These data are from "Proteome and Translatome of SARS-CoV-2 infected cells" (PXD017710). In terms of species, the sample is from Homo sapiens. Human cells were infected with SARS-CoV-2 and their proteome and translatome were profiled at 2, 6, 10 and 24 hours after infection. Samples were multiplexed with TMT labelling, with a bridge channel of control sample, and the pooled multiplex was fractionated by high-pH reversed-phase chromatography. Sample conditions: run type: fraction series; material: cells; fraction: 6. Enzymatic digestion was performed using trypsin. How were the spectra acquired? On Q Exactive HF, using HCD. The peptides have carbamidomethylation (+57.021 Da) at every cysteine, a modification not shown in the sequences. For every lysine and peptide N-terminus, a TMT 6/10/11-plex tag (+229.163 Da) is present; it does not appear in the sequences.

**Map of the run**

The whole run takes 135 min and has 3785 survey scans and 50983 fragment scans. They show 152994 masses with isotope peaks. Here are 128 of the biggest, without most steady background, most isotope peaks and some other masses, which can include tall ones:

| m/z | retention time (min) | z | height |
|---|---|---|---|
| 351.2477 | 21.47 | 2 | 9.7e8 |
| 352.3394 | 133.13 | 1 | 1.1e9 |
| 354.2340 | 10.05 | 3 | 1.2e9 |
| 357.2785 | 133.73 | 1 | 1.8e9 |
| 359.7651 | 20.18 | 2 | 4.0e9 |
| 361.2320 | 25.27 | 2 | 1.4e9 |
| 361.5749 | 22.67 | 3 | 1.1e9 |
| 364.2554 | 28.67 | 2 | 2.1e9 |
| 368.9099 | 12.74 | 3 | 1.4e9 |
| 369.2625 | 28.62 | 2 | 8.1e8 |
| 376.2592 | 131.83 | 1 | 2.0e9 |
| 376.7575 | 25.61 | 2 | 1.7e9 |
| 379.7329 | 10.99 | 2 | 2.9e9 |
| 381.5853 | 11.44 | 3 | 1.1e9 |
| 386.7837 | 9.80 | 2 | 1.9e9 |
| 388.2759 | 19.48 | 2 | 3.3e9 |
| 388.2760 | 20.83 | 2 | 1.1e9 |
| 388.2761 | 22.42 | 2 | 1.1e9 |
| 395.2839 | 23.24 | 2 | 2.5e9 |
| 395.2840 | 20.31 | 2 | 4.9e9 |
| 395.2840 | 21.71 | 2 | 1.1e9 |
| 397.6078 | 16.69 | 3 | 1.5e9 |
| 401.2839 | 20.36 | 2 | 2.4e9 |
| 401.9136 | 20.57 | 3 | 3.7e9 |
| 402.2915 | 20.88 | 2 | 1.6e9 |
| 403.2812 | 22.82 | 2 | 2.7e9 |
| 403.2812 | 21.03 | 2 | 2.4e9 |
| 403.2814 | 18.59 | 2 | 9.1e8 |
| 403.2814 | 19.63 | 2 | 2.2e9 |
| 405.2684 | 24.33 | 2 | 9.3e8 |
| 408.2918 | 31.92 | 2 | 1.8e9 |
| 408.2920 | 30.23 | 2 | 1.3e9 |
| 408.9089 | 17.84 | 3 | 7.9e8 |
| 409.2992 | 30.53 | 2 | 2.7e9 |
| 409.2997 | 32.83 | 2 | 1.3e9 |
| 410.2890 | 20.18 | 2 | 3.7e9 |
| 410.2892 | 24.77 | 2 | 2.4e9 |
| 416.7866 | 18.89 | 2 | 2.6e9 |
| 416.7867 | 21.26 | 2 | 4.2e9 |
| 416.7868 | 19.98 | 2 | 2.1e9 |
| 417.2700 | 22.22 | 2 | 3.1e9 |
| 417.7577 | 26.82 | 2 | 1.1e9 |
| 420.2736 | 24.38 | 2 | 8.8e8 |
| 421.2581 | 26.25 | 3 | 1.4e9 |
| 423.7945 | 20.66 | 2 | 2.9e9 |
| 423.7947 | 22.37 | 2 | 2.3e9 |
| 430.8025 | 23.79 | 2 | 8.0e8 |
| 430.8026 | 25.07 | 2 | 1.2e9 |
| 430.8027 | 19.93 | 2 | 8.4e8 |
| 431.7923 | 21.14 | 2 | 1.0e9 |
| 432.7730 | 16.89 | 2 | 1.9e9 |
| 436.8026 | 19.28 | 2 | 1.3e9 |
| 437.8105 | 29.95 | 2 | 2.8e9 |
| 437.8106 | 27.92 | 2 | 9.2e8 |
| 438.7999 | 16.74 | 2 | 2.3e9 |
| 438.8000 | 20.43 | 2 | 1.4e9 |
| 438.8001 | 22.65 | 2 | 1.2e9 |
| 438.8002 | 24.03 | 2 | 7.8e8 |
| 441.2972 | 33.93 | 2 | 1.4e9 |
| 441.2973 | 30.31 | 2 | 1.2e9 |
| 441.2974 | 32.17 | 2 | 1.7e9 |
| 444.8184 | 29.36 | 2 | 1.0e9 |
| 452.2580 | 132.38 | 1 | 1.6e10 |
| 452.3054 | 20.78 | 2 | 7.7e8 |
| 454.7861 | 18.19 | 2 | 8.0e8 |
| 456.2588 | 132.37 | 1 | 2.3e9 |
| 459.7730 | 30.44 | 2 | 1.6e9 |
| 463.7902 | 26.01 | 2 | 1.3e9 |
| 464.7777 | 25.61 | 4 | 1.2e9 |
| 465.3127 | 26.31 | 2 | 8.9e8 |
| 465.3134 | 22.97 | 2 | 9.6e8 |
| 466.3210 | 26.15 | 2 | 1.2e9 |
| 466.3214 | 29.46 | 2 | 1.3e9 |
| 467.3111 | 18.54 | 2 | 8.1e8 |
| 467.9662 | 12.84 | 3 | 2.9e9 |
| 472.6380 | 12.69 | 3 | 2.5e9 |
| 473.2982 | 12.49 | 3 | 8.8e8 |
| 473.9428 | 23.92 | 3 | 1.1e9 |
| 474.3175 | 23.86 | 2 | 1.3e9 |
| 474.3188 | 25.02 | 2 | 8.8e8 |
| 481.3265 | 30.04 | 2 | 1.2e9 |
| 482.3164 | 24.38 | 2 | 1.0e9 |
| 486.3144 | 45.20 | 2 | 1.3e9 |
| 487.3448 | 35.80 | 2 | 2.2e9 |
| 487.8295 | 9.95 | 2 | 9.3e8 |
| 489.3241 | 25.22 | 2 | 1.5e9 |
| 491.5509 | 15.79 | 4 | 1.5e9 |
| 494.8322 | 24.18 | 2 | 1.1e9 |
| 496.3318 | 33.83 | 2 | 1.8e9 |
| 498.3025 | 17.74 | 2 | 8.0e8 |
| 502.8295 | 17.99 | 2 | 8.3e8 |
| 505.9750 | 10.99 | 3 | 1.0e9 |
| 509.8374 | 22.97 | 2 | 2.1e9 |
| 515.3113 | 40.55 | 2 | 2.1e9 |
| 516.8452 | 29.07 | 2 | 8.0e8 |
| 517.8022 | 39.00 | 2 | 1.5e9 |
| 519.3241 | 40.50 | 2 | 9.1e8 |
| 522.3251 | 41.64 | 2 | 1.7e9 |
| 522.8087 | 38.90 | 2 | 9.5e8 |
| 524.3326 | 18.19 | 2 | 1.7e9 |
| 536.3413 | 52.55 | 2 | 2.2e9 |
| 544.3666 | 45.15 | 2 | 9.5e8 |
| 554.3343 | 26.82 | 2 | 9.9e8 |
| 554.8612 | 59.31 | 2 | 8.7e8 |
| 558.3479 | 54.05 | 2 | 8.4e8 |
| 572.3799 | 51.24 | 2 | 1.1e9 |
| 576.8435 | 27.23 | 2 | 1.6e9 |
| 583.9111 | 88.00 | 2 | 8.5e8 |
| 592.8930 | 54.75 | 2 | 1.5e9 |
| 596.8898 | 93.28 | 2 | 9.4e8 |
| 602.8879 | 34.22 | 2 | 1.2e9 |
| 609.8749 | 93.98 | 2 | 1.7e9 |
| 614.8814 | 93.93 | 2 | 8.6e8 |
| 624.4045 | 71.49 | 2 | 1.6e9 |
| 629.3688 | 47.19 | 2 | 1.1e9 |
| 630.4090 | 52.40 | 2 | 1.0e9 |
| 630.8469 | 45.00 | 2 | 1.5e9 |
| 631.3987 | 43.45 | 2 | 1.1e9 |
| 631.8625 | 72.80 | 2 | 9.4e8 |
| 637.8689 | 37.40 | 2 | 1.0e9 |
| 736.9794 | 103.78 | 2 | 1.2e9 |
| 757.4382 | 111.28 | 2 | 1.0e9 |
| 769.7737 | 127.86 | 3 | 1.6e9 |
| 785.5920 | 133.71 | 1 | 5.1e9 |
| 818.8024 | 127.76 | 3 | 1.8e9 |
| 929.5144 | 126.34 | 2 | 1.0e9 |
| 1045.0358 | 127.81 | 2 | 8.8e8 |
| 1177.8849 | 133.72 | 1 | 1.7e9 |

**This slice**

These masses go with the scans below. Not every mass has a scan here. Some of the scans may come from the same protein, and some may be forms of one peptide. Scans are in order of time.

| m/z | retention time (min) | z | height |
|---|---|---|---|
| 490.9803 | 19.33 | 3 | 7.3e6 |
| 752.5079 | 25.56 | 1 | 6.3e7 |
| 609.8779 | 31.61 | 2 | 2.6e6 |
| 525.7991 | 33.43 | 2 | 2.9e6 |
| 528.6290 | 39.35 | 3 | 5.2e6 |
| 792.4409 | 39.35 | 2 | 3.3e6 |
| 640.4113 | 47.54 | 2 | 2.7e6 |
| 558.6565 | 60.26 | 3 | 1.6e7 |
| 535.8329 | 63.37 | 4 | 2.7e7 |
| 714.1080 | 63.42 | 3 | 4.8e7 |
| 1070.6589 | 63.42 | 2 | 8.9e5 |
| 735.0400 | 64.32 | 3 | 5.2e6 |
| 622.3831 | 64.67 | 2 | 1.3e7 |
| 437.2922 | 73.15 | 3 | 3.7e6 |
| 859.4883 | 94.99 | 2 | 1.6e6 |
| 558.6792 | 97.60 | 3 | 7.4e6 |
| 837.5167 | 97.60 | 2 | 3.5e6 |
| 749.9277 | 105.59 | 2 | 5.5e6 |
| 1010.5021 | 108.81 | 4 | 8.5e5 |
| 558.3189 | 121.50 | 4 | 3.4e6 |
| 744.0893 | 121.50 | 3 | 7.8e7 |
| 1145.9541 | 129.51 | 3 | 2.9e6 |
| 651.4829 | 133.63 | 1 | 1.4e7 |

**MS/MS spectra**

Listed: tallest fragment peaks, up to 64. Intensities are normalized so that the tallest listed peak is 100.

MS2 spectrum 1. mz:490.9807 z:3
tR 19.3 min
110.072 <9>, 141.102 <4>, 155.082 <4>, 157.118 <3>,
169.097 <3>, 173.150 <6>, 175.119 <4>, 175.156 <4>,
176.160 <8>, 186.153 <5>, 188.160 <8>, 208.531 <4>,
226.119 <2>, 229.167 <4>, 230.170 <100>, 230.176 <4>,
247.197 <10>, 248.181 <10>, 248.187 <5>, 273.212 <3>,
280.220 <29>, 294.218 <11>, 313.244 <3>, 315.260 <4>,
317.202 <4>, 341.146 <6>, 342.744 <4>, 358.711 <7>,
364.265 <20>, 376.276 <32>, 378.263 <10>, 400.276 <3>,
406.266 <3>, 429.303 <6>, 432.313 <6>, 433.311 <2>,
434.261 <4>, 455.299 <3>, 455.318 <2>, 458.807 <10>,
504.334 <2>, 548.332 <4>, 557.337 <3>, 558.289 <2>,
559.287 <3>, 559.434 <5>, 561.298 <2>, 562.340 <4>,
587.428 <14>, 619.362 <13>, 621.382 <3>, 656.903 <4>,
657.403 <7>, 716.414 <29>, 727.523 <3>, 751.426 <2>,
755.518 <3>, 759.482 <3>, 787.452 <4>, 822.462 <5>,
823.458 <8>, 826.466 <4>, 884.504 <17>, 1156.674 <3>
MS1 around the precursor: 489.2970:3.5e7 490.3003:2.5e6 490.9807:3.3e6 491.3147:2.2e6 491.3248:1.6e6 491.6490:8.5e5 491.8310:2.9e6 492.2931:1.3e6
Peaks accounted for: internal APG = 226.119, intact tag = 230.170, b1²⁺ = 294.218, internal PGAD = 341.146, b2²⁺ = 342.744, y5²⁺ = 358.711, y1 = 376.276, b3²⁺ = 378.263, b5²⁺ = 455.299, b7²⁺ = 548.332, a1 = 559.434, y3 = 562.340, b1 = 587.428, y4 = 619.362, y5 = 716.414, a3 = 727.523, b3 = 755.518, y6 = 787.452, y7 = 884.504
Ranked matches:
  KPAPGADK - firm, 99%
Source protein: Arf-GAP with SH3 domain, ANK repeat and PH domain-containing protein 2 (ASAP2, O43150)

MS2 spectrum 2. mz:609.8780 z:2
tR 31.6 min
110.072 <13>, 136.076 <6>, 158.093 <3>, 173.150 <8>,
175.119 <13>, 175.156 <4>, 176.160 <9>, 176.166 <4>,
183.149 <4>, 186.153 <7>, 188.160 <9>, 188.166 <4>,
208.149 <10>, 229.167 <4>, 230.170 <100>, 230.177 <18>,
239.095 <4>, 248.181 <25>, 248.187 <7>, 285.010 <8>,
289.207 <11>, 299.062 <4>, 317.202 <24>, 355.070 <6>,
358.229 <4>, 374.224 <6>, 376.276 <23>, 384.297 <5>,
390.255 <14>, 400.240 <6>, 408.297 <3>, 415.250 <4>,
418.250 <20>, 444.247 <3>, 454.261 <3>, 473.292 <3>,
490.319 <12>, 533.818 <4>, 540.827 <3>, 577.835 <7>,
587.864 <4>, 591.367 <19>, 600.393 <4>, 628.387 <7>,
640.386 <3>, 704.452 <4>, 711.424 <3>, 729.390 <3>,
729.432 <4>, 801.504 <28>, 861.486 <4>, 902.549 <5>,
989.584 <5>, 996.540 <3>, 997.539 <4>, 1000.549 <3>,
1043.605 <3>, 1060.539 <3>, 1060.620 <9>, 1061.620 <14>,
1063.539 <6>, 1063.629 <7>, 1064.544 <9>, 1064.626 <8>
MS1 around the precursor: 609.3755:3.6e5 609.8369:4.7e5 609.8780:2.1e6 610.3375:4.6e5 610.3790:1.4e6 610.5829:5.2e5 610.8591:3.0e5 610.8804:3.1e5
Peaks accounted for: intact tag = 230.170, a1 = 289.207, b1 = 317.202, y1 = 376.276, a2 = 390.255, b2-H2O = 400.240, b2 = 418.250, y2-NH3 = 473.292, y2 = 490.319, y3 = 591.367, a4 = 600.393, b4 = 628.387, y4 = 704.452, b5-H2O = 711.424, b5 = 729.432, y5 = 801.504, y6 = 902.549
Ranked matches:
  STPLTNK - firm, 99%
Source protein: Arf-GAP with SH3 domain, ANK repeat and PH domain-containing protein 2 (ASAP2, O43150)

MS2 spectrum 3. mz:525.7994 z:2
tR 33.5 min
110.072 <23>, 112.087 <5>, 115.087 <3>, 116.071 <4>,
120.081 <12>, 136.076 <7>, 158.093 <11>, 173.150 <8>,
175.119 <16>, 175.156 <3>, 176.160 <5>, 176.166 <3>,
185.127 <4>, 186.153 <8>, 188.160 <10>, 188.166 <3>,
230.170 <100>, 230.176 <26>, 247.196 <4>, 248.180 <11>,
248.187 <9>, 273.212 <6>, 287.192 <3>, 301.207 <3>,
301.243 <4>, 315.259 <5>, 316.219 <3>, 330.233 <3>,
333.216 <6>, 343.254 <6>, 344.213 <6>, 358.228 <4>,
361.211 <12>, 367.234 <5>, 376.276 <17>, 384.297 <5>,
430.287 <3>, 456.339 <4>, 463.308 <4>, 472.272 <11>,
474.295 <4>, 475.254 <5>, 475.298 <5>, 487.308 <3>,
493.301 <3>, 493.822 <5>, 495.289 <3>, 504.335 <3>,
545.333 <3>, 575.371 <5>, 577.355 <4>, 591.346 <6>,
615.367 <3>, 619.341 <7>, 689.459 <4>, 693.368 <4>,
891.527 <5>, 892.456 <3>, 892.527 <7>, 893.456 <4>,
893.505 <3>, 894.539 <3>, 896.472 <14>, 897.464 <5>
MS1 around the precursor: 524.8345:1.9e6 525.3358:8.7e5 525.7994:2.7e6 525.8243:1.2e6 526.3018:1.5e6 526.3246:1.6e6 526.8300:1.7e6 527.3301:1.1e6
Peaks accounted for: nothing assigned
Ranked matches: no confident match

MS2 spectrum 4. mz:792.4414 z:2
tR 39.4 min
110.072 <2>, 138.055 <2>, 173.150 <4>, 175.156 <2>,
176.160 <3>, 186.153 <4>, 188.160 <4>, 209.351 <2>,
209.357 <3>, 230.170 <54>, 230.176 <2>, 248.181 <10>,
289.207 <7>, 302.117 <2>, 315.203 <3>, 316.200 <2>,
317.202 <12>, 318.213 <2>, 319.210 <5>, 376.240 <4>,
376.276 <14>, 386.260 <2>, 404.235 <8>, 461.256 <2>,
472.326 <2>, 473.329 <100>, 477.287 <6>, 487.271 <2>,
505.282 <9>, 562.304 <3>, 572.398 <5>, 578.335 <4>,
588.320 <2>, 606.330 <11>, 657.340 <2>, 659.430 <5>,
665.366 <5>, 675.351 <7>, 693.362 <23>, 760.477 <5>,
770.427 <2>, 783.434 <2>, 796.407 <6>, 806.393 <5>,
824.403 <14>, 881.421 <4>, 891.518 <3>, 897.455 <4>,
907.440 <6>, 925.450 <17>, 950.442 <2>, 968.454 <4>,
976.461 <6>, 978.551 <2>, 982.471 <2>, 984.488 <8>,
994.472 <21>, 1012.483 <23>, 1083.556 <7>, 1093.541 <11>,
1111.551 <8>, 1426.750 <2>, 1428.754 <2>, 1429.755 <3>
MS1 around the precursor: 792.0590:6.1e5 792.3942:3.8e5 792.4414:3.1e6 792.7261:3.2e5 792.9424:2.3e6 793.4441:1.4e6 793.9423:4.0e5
Peaks accounted for: intact tag = 230.170, a1 = 289.207, b1 = 317.202, a2 = 376.240, y1 = 376.276, b2 = 404.235, y2 = 473.329, a3 = 477.287, b3-H2O = 487.271, b3 = 505.282, y3 = 572.398, a4 = 578.335, b4-H2O = 588.320, b4 = 606.330, y4 = 659.430, a5 = 665.366, b5-H2O = 675.351, b5 = 693.362, y5 = 760.477, precursor-H2O²⁺ = 783.434, a6 = 796.407, b6-H2O = 806.393, b6 = 824.403, y6 = 891.518, a7 = 897.455, b7-H2O = 907.440, b7 = 925.450, y7 = 978.551, a8 = 984.488, b8-H2O = 994.472, b8 = 1012.483, a9 = 1083.556, b9-H2O = 1093.541, b9 = 1111.551
Ranked matches:
  SSTTSMTSVPK - firm, 99%
Source protein: 26S proteasome non-ATPase regulatory subunit 2 (PSMD2, Q13200)

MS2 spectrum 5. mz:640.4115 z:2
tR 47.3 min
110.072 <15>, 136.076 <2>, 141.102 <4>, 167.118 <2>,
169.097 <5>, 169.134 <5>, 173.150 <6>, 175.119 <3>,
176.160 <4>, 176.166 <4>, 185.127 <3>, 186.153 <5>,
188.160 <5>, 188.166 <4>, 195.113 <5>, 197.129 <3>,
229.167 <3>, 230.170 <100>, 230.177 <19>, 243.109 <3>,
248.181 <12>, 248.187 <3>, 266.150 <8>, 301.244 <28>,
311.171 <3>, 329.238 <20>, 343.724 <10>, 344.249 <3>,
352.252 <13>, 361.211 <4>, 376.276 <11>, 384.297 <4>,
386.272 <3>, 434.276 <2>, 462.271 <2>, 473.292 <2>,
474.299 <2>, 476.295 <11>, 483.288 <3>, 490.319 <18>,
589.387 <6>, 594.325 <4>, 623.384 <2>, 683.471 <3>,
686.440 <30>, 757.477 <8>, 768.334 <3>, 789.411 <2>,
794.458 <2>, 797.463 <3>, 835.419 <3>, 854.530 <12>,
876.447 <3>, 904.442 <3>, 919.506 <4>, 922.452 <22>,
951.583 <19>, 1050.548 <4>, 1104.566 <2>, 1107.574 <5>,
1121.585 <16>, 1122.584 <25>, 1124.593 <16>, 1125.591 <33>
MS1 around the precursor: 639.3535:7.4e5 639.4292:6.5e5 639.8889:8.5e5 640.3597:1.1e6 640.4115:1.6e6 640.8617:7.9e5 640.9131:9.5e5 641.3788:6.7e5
Peaks accounted for: intact tag = 230.170, internal PPA = 266.150, a1 = 301.244, internal PVN = 311.171, b1 = 329.238, y4²⁺ = 343.724, y1 = 376.276, internal PPAPV = 462.271, y2-NH3 = 473.292, y7²⁺ = 476.295, y2 = 490.319, y3 = 589.387, y4 = 686.440, y5 = 757.477, y6 = 854.530, y7 = 951.583
Ranked matches:
  VPPAPVNK - firm, 99%
Source protein: Coiled-coil and C2 domain-containing protein 1A (CC2D1A, Q6P1N0)

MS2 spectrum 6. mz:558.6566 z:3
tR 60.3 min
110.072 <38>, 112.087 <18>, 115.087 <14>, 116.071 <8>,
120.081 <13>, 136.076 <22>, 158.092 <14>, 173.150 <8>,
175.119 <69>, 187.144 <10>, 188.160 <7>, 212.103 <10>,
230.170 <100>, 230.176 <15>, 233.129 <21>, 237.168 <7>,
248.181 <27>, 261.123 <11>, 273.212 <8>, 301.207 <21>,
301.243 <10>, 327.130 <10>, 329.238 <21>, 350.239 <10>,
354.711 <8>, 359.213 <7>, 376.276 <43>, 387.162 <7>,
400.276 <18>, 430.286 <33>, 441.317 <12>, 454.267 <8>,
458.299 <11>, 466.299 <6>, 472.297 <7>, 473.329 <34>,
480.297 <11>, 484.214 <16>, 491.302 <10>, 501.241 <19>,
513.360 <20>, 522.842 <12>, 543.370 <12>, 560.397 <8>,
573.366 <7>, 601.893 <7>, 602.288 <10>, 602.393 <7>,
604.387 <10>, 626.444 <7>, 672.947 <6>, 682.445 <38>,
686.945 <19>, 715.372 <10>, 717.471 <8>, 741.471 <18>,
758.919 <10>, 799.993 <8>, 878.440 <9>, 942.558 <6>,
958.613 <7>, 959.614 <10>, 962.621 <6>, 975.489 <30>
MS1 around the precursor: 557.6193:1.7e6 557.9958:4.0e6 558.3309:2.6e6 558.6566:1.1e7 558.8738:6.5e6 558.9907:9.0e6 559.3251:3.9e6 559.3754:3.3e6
Peaks accounted for: imm. R-NH3 = 112.087, imm. Y = 136.076, y1-NH3 = 158.092, y1 = 175.119, intact tag = 230.170, a1 = 301.243, internal PND = 327.130, b1 = 329.238, b4²⁺ = 350.239, y3-NH3 = 387.162, b2 = 430.286, b6²⁺ = 480.297, y4-NH3 = 484.214, y4 = 501.241, b3 = 543.370, y5 = 602.288, b4-NH3 = 682.445, y6 = 715.372, y7 = 878.440, b6-NH3 = 942.558, y8 = 975.489
Ranked matches:
  VTLRPYLTPNDR - firm, 99%
Source protein: Aminopeptidase N (ANPEP, P15144)

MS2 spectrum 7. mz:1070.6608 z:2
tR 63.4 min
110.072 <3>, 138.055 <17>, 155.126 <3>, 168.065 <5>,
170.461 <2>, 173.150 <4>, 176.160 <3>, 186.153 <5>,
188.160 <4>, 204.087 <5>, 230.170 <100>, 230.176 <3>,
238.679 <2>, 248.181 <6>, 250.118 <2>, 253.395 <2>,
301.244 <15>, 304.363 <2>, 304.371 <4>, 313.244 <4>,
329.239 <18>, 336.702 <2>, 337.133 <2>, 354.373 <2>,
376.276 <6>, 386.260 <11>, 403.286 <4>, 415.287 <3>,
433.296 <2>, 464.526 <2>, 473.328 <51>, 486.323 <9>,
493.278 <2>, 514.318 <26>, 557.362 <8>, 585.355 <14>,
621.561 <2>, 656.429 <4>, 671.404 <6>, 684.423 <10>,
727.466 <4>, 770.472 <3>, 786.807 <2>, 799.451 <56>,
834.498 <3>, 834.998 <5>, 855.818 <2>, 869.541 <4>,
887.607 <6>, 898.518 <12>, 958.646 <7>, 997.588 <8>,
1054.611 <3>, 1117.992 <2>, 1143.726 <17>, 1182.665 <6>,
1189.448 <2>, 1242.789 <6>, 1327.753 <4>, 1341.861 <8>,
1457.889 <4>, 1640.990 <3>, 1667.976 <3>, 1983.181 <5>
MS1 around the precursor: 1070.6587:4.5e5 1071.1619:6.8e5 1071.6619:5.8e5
Peaks accounted for: intact tag = 230.170, a1 = 301.244, b1 = 329.239, y1 = 376.276, b2 = 386.260, internal GK = 415.287, y2 = 473.328, a3 = 486.323, b3 = 514.318, a4 = 557.362, b4 = 585.355, a5 = 656.429, b5 = 684.423, b6 = 799.451, b13²⁺ = 834.498, b13²⁺ isotope = 834.998, y4 = 887.607, b7 = 898.518, y5 = 958.646, b8 = 997.588, b9 = 1054.611, y7 = 1143.726, b10 = 1182.665, y8 = 1242.789, y9 = 1341.861, b13 = 1667.976
Ranked matches:
  VGQAVDVVGQAGKPK - firm, 99%
Source protein: 26S proteasome non-ATPase regulatory subunit 2 (PSMD2, Q13200)

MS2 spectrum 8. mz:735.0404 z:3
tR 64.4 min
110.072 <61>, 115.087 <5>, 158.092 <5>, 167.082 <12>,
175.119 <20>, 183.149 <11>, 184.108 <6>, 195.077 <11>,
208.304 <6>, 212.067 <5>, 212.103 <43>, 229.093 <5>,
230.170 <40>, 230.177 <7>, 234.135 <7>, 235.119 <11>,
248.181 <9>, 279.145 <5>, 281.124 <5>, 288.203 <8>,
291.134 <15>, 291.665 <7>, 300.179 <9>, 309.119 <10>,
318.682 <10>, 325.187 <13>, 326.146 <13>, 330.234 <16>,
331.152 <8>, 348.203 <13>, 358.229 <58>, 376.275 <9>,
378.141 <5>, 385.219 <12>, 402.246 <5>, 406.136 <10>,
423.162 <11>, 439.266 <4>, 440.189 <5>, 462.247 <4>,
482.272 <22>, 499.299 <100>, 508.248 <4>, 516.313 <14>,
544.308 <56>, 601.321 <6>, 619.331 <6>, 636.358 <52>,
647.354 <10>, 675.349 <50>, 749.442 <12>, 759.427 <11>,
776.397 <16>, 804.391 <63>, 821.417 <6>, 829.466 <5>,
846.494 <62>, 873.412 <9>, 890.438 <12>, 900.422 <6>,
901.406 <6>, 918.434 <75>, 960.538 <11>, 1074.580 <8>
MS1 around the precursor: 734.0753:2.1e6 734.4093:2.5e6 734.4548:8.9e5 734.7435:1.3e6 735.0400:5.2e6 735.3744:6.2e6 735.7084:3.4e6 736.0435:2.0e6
Peaks accounted for: imm. H = 110.072, y1-NH3 = 158.092, y1 = 175.119, internal NP-CO = 184.108, internal NP = 212.103, internal NN = 229.093, intact tag = 230.170, internal HP = 235.119, y2 = 288.203, y5²⁺ = 318.682, internal NPI = 325.187, internal NPN = 326.146, a1 = 330.234, internal PIH = 348.203, b1 = 358.229, y3-NH3 = 385.219, y3 = 402.246, internal NPNN = 440.189, internal NPIH = 462.247, y4-NH3 = 482.272, y4 = 499.299, a2 = 516.313, b2 = 544.308, y5-NH3 = 619.331, y5 = 636.358, a3 = 647.354, b3 = 675.349, y6 = 749.442, a4 = 776.397, b4 = 804.391, y7-NH3 = 829.466, y7 = 846.494, a5 = 890.438, b5-H2O = 900.422, b5-NH3 = 901.406, b5 = 918.434, y8 = 960.538, y9 = 1074.580
Ranked matches:
  QWMENPNNNPIHPNLR - firm, 99%
Source protein: Aminopeptidase N (ANPEP, P15144)

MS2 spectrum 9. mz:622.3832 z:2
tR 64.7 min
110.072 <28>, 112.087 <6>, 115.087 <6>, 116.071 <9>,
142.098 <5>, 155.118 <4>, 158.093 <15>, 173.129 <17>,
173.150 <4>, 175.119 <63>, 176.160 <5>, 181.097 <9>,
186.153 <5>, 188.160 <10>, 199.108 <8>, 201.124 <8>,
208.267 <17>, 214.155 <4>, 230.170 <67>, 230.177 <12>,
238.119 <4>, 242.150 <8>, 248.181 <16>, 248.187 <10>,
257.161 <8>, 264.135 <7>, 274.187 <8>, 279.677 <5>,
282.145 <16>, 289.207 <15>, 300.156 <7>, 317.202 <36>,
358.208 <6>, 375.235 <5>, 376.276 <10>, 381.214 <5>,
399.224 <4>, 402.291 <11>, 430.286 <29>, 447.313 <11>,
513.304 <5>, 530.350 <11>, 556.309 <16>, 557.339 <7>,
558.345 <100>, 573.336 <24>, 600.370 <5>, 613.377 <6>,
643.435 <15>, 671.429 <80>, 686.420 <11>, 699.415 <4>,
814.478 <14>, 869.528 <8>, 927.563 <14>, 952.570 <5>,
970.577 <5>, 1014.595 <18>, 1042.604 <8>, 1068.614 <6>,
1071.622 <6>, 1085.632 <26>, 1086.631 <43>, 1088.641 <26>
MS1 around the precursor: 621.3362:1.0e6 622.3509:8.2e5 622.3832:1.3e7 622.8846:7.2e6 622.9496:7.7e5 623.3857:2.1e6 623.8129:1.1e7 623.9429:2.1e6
Peaks accounted for: imm. R-NH3 = 112.087, y1-NH3 = 158.093, internal TV-CO = 173.129, y1 = 175.119, internal PT-H2O = 181.097, internal PT = 199.108, internal TV = 201.124, internal IQ-CO = 214.155, intact tag = 230.170, internal IQ = 242.150, y2-NH3 = 257.161, y2 = 274.187, internal PTT-H2O = 282.145, a1 = 289.207, internal PTT = 300.156, b1 = 317.202, y3-NH3 = 358.208, y3 = 375.235, internal PTTV = 399.224, a2 = 402.291, b2 = 430.286, a3 = 530.350, y5-NH3 = 556.309, b3 = 558.345, y5 = 573.336, precursor-H2O²⁺ = 613.377, a4 = 643.435, b4 = 671.429, y6 = 686.420, y7 = 814.478, b6 = 869.528, y8 = 927.563, b7-H2O = 952.570, b7 = 970.577
Ranked matches:
  SIQLPTTVR - firm, 99%
Source protein: Aminopeptidase N (ANPEP, P15144)

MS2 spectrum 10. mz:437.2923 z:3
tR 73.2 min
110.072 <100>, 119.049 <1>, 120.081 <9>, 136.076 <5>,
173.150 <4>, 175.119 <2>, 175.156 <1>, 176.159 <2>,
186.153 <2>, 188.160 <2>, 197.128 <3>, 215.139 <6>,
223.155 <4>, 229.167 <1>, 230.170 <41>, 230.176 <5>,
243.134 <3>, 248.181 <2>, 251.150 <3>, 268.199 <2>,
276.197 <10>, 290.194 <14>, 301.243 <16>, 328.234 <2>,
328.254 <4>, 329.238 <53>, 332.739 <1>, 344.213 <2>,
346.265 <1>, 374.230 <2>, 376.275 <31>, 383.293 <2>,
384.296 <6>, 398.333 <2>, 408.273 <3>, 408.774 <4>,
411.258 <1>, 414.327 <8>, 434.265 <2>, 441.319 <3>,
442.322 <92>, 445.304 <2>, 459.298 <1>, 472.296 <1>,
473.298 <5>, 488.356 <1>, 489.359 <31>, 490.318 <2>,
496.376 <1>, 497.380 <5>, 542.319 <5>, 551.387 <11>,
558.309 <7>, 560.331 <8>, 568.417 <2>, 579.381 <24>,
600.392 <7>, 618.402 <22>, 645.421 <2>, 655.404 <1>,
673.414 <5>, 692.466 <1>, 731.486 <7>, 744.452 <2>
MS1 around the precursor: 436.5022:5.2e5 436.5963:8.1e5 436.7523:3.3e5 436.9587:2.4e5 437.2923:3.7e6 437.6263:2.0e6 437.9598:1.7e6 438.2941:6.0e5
Peaks accounted for: imm. H = 110.072, internal LE-CO = 215.139, internal LH-CO = 223.155, intact tag = 230.170, internal LE = 243.134, internal LH = 251.150, b3²⁺ = 290.194, a1 = 301.243, b1 = 329.238, y1 = 376.275, b5²⁺ = 411.258, a2 = 414.327, b2 = 442.322, y2 = 489.359, a3 = 551.387, b3 = 579.381, y3-H2O = 600.392, y3 = 618.402, b4 = 692.466, y4 = 731.486
Ranked matches:
  VLHLELK - firm, 99%
Source protein: Mitochondrial ribosome-associated GTPase 2 (MTG2, Q9H4K7)

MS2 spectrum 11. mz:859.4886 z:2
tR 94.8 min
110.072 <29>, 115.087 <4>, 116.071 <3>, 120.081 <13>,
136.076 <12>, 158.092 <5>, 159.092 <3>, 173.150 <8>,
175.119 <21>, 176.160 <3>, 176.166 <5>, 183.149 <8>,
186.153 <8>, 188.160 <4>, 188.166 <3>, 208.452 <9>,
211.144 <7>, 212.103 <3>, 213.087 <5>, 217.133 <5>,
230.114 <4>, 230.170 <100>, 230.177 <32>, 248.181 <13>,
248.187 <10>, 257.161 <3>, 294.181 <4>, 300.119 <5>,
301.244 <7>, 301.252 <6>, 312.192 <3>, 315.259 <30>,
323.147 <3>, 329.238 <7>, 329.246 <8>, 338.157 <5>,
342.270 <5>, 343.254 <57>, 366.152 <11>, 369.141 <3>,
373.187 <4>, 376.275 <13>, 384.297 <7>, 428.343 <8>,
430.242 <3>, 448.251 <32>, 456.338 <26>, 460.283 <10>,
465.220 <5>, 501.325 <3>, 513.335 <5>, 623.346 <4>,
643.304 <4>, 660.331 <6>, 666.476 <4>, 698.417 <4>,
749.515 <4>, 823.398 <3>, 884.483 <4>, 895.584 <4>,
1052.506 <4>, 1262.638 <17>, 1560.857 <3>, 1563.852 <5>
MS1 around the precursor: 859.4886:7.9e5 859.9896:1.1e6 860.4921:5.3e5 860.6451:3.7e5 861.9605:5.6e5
Peaks accounted for: imm. Y = 136.076, y1-NH3 = 158.092, y1 = 175.119, intact tag = 230.170, y2-NH3 = 257.161, internal PLT-H2O = 294.181, internal PDS = 300.119, internal PLT = 312.192, a1 = 315.259, b1 = 343.254, a2 = 428.343, y4-H2O = 430.242, y4 = 448.251, b2 = 456.338, y6-NH3 = 643.304, y6 = 660.331, b4 = 666.476, b5-H2O = 749.515, y7 = 823.398, b6 = 895.584, y9 = 1052.506, y11 = 1262.638
Ranked matches:
  LLPLTQYPDSSVR - firm, 99%
Source protein: Protein HGH1 homolog (HGH1, Q9BTY7)

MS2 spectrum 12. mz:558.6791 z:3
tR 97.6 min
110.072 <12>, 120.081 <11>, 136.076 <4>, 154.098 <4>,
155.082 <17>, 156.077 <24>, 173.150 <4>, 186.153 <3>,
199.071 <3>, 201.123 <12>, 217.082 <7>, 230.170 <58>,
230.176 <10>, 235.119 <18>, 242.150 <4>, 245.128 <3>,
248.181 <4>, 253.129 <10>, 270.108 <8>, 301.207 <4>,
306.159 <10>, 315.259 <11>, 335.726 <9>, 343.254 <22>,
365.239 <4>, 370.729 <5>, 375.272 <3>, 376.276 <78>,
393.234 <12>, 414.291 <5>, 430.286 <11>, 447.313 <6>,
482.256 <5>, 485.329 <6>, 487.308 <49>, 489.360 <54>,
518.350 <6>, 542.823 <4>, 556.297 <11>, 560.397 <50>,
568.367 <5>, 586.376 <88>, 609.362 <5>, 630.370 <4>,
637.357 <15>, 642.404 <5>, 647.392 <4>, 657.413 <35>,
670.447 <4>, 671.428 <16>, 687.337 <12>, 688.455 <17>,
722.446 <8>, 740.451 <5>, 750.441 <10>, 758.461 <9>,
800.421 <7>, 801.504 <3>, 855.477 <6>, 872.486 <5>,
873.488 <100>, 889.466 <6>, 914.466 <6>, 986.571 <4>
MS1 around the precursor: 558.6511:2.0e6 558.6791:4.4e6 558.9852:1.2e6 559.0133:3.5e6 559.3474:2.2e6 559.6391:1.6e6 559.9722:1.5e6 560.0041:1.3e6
Peaks accounted for: internal TD-H2O = 199.071, internal TD = 217.082, intact tag = 230.170, internal IQ = 242.150, a1 = 315.259, b1 = 343.254, y1 = 376.276, b2 = 430.286, b3 = 487.308, y2 = 489.360, y3 = 560.397, b4-H2O = 568.367, b4 = 586.376, b5 = 657.413, y4-H2O = 670.447, y4-NH3 = 671.428, y4 = 688.455, b6-H2O = 740.451, b6 = 758.461, b7-H2O = 855.477, b7 = 873.488, b8 = 986.571
Ranked matches:
  ISGVATDIQALK - firm, 99%
Source protein: Active breakpoint cluster region-related protein (ABR, Q12979)
Another precursor seems to contribute: YYMLNIEAAK (3+, m/z 558.65): y2 = 447.313, y3 = 518.350, b2 = 556.297, y4 = 647.392, b3 = 687.337, b4 = 800.421, b5 = 914.466

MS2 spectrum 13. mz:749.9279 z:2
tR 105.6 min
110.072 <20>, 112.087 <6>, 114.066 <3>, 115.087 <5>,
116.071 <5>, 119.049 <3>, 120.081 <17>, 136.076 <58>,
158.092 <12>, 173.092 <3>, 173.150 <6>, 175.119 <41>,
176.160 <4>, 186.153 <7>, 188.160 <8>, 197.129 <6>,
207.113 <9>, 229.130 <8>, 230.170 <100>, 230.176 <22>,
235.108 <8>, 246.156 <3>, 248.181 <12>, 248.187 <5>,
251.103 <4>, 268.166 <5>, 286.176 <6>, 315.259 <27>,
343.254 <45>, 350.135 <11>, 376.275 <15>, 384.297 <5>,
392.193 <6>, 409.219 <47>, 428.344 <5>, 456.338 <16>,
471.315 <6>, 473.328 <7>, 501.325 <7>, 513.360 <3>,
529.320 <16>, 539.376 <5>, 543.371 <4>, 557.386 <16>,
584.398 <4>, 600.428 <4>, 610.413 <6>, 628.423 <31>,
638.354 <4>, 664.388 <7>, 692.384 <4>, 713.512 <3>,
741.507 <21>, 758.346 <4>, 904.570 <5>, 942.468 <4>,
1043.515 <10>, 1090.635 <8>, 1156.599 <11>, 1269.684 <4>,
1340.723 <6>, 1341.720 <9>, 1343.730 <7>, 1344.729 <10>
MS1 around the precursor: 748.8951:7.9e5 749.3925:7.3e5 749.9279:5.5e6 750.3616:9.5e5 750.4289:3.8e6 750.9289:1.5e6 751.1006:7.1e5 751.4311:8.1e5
Peaks accounted for: imm. R-NH3 = 112.087, imm. Y = 136.076, y1-NH3 = 158.092, internal TA = 173.092, y1 = 175.119, internal YA-CO = 207.113, y2-NH3 = 229.130, intact tag = 230.170, internal YA = 235.108, y2 = 246.156, internal ITA-H2O = 268.166, internal ITA = 286.176, a1 = 315.259, b1 = 343.254, internal YAD = 350.135, y3-NH3 = 392.193, y3 = 409.219, a2 = 428.344, b2 = 456.338, b3-H2O = 539.376, b3 = 557.386, a4 = 600.428, b4-H2O = 610.413, b4 = 628.423, a5 = 713.512, b5 = 741.507, y6 = 758.346, b6 = 904.570, y8 = 942.468, y9 = 1043.515, b8 = 1090.635, y10 = 1156.599
Ranked matches:
  LITAIYADYAR - firm, 99%
Source protein: WD repeat-containing protein 11 (WDR11, Q9BZH6)

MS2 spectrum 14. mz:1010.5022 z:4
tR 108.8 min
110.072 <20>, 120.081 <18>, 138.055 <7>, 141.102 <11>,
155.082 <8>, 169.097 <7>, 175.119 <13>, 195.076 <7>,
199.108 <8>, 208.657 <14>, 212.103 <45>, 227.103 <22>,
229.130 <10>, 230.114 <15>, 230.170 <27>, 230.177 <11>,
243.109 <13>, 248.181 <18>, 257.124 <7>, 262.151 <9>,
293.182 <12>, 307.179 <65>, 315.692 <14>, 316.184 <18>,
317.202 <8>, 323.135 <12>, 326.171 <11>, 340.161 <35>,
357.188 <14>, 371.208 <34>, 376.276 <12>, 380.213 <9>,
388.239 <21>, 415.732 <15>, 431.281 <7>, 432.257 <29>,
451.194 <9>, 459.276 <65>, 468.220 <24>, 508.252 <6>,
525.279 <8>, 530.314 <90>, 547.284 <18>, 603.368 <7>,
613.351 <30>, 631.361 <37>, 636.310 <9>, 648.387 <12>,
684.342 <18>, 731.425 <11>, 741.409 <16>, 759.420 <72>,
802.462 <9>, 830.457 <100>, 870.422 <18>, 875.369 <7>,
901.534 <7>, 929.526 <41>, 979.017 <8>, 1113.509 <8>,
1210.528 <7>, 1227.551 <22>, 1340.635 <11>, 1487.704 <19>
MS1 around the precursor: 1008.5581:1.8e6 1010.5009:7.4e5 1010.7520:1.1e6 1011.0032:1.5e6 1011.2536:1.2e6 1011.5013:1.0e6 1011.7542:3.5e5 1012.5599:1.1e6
Peaks accounted for: imm. H = 110.072, imm. F = 120.081, internal PA-CO = 141.102, internal PA = 169.097, y1 = 175.119, internal PE-CO = 199.108, internal PN = 212.103, internal PE = 227.103, internal QQ-CO = 229.130, internal TQ = 230.114, intact tag = 230.170, internal NQ = 243.109, internal QQ = 257.124, y2 = 262.151, b1 = 317.202, internal PEV = 326.171, internal PNQ = 340.161, b2 = 388.239, a3 = 431.281, y4 = 432.257, b3 = 459.276, internal PNQQ = 468.220, internal PAPNQ = 508.252, b4 = 530.314, y5 = 547.284, a5 = 603.368, b5-H2O = 613.351, b5 = 631.361, internal PAPNQQ = 636.310, y6 = 684.342, a6 = 731.425, b6-H2O = 741.409, b6 = 759.420, a7 = 802.462, b7 = 830.457, y7 = 870.422, a8 = 901.534, b8 = 929.526, y9 = 1113.509, y10-NH3 = 1210.528, y10 = 1227.551, y11 = 1340.635, y12 = 1487.704
Ranked matches:
  SAAATQAVPAPNQQPEVFCNQIFINNEWHDAVSR - firm, 99%
Source protein: Aldehyde dehydrogenase, mitochondrial (ALDH2, P05091)

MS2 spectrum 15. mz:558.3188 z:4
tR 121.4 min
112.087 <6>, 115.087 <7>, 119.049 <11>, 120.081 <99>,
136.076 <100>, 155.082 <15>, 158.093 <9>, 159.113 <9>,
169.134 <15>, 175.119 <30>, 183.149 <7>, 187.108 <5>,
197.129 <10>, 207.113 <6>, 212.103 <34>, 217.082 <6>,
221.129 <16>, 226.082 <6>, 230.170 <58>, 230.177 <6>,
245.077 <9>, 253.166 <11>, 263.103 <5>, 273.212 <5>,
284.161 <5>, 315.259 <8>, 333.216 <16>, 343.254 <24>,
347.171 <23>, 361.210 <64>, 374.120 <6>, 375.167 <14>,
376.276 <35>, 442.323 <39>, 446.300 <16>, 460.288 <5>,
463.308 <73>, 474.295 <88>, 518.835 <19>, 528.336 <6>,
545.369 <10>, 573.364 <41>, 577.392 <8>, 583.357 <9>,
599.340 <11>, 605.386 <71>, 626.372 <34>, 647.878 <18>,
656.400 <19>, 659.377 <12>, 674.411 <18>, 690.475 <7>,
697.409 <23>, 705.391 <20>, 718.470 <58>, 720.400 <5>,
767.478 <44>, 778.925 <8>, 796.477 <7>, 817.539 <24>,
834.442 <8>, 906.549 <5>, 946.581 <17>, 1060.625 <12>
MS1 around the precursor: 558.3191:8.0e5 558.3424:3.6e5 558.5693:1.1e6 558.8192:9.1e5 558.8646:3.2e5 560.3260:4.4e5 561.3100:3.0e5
Peaks accounted for: imm. R-NH3 = 112.087, imm. F = 120.081, y1-NH3 = 158.093, y1 = 175.119, intact tag = 230.170, internal PVS = 284.161, a1 = 333.216, b1 = 361.210, internal DEE = 374.120, a2 = 446.300, y4 = 460.288, b2 = 474.295, y9²⁺ = 518.835, a3 = 545.369, b3 = 573.364, y10²⁺ = 583.357, y11²⁺ = 647.878, b4-H2O = 656.400, b4 = 674.411, y12²⁺ = 705.391, y7 = 767.478, y13²⁺ = 778.925, y8-NH3 = 906.549
Ranked matches:
  MLVTFDEELRPLPVSVR - firm, 99%
Source protein: 26S proteasome non-ATPase regulatory subunit 2 (PSMD2, Q13200)
Another precursor seems to contribute: LVYLVENPGGYVAYSK (4+, m/z 558.32): y1 = 376.276, b2 = 442.323, y2 = 463.308, b3 = 605.386, y3 = 626.372, y4 = 697.409, b4 = 718.470, y5 = 796.477, b5 = 817.539, b6 = 946.581, b7 = 1060.625

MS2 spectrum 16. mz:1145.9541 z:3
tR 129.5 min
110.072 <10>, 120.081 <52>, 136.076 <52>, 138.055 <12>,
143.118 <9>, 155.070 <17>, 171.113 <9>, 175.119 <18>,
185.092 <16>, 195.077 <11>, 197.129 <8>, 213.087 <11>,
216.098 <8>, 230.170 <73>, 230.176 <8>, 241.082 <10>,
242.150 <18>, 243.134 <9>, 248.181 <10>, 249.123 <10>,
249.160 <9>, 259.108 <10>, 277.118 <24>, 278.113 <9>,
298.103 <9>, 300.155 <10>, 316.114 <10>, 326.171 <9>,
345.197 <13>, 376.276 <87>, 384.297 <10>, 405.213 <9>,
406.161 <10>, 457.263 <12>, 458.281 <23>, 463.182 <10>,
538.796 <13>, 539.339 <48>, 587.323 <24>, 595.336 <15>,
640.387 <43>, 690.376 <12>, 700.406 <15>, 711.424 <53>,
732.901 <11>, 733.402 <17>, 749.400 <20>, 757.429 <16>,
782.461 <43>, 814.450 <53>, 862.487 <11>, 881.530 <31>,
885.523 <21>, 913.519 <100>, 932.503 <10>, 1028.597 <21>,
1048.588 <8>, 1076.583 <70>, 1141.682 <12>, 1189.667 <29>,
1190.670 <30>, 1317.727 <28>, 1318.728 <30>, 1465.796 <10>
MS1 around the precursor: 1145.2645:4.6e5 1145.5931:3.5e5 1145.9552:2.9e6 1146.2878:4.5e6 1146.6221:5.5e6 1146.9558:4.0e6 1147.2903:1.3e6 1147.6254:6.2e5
Peaks accounted for: imm. F = 120.081, imm. Y = 136.076, internal LG-CO = 143.118, internal LG = 171.113, intact tag = 230.170, internal LQ = 242.150, internal EL = 243.134, internal FE-CO = 249.123, internal FE-H2O = 259.108, internal FE = 277.118, internal EEG-H2O = 298.103, internal ELG = 300.155, internal EEG = 316.114, y1 = 376.276, internal YLQ = 405.213, internal FEE = 406.161, b2 = 458.281, internal FEEG = 463.182, y2 = 539.339, b3 = 587.323, y3 = 640.387, b4 = 700.406, y4 = 711.424, b5 = 757.429, y5 = 782.461, b6 = 814.450, y6 = 881.530, a7 = 885.523, b7 = 913.519, y7 = 1028.597, a8 = 1048.588, b8 = 1076.583, y8 = 1141.682, b9 = 1189.667, b9 isotope = 1190.670, b10 = 1317.727, b10 isotope = 1318.728
Ranked matches:
  LDELGGVYLQFEEGLETTALFVAATYK - firm, 98%
Source protein: Dolichyl-diphosphooligosaccharide--protein glycosyltransferase subunit 2 (RPN2, P04844)

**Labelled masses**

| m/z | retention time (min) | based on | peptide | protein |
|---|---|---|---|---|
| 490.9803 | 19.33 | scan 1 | KPAPGADK | ASAP2 |
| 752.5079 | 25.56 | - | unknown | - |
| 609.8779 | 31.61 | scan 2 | STPLTNK | ASAP2 |
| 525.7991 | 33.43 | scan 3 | unknown | - |
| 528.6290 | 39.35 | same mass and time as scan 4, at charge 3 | SSTTSMTSVPK | PSMD2 |
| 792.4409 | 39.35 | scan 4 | SSTTSMTSVPK | PSMD2 |
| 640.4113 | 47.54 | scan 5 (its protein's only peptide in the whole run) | VPPAPVNK | CC2D1A (rests on one peptide) |
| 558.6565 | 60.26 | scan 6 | VTLRPYLTPNDR | ANPEP |
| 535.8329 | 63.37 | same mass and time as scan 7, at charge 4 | VGQAVDVVGQAGKPK | PSMD2 |
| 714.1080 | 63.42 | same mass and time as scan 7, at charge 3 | VGQAVDVVGQAGKPK | PSMD2 |
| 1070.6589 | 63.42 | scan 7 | VGQAVDVVGQAGKPK | PSMD2 |
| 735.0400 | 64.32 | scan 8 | QWMENPNNNPIHPNLR | ANPEP |
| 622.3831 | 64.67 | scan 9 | SIQLPTTVR | ANPEP |
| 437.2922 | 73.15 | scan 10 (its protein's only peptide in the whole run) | VLHLELK | MTG2 (rests on one peptide) |
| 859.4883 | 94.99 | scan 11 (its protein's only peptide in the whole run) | LLPLTQYPDSSVR | HGH1 (rests on one peptide) |
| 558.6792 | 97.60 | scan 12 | ISGVATDIQALK | ABR |
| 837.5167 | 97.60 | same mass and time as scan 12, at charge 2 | ISGVATDIQALK | ABR |
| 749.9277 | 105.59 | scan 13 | LITAIYADYAR | WDR11 |
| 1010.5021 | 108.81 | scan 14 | SAAATQAVPAPNQQPEVFCNQIFINNEWHDAVSR | ALDH2 |
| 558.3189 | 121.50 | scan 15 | MLVTFDEELRPLPVSVR | PSMD2 |
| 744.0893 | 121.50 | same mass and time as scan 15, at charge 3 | MLVTFDEELRPLPVSVR | PSMD2 |
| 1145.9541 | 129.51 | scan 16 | LDELGGVYLQFEEGLETTALFVAATYK | RPN2 |
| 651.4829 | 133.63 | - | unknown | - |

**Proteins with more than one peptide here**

- Scans 1 and 2: 2 peptides of Arf-GAP with SH3 domain, ANK repeat and PH domain-containing protein 2 (ASAP2, O43150). These scans cover residues 891-905 of its 1006 residues.
- Scans 4, 7 and 15: 3 peptides of 26S proteasome non-ATPase regulatory subunit 2 (PSMD2, Q13200). These scans cover residues 84-94 and 829-860 of its 908 residues.
- Scans 6, 8 and 9: 3 peptides of Aminopeptidase N (ANPEP, P15144). These scans cover residues 87-98, 529-537 and 778-793 of its 967 residues.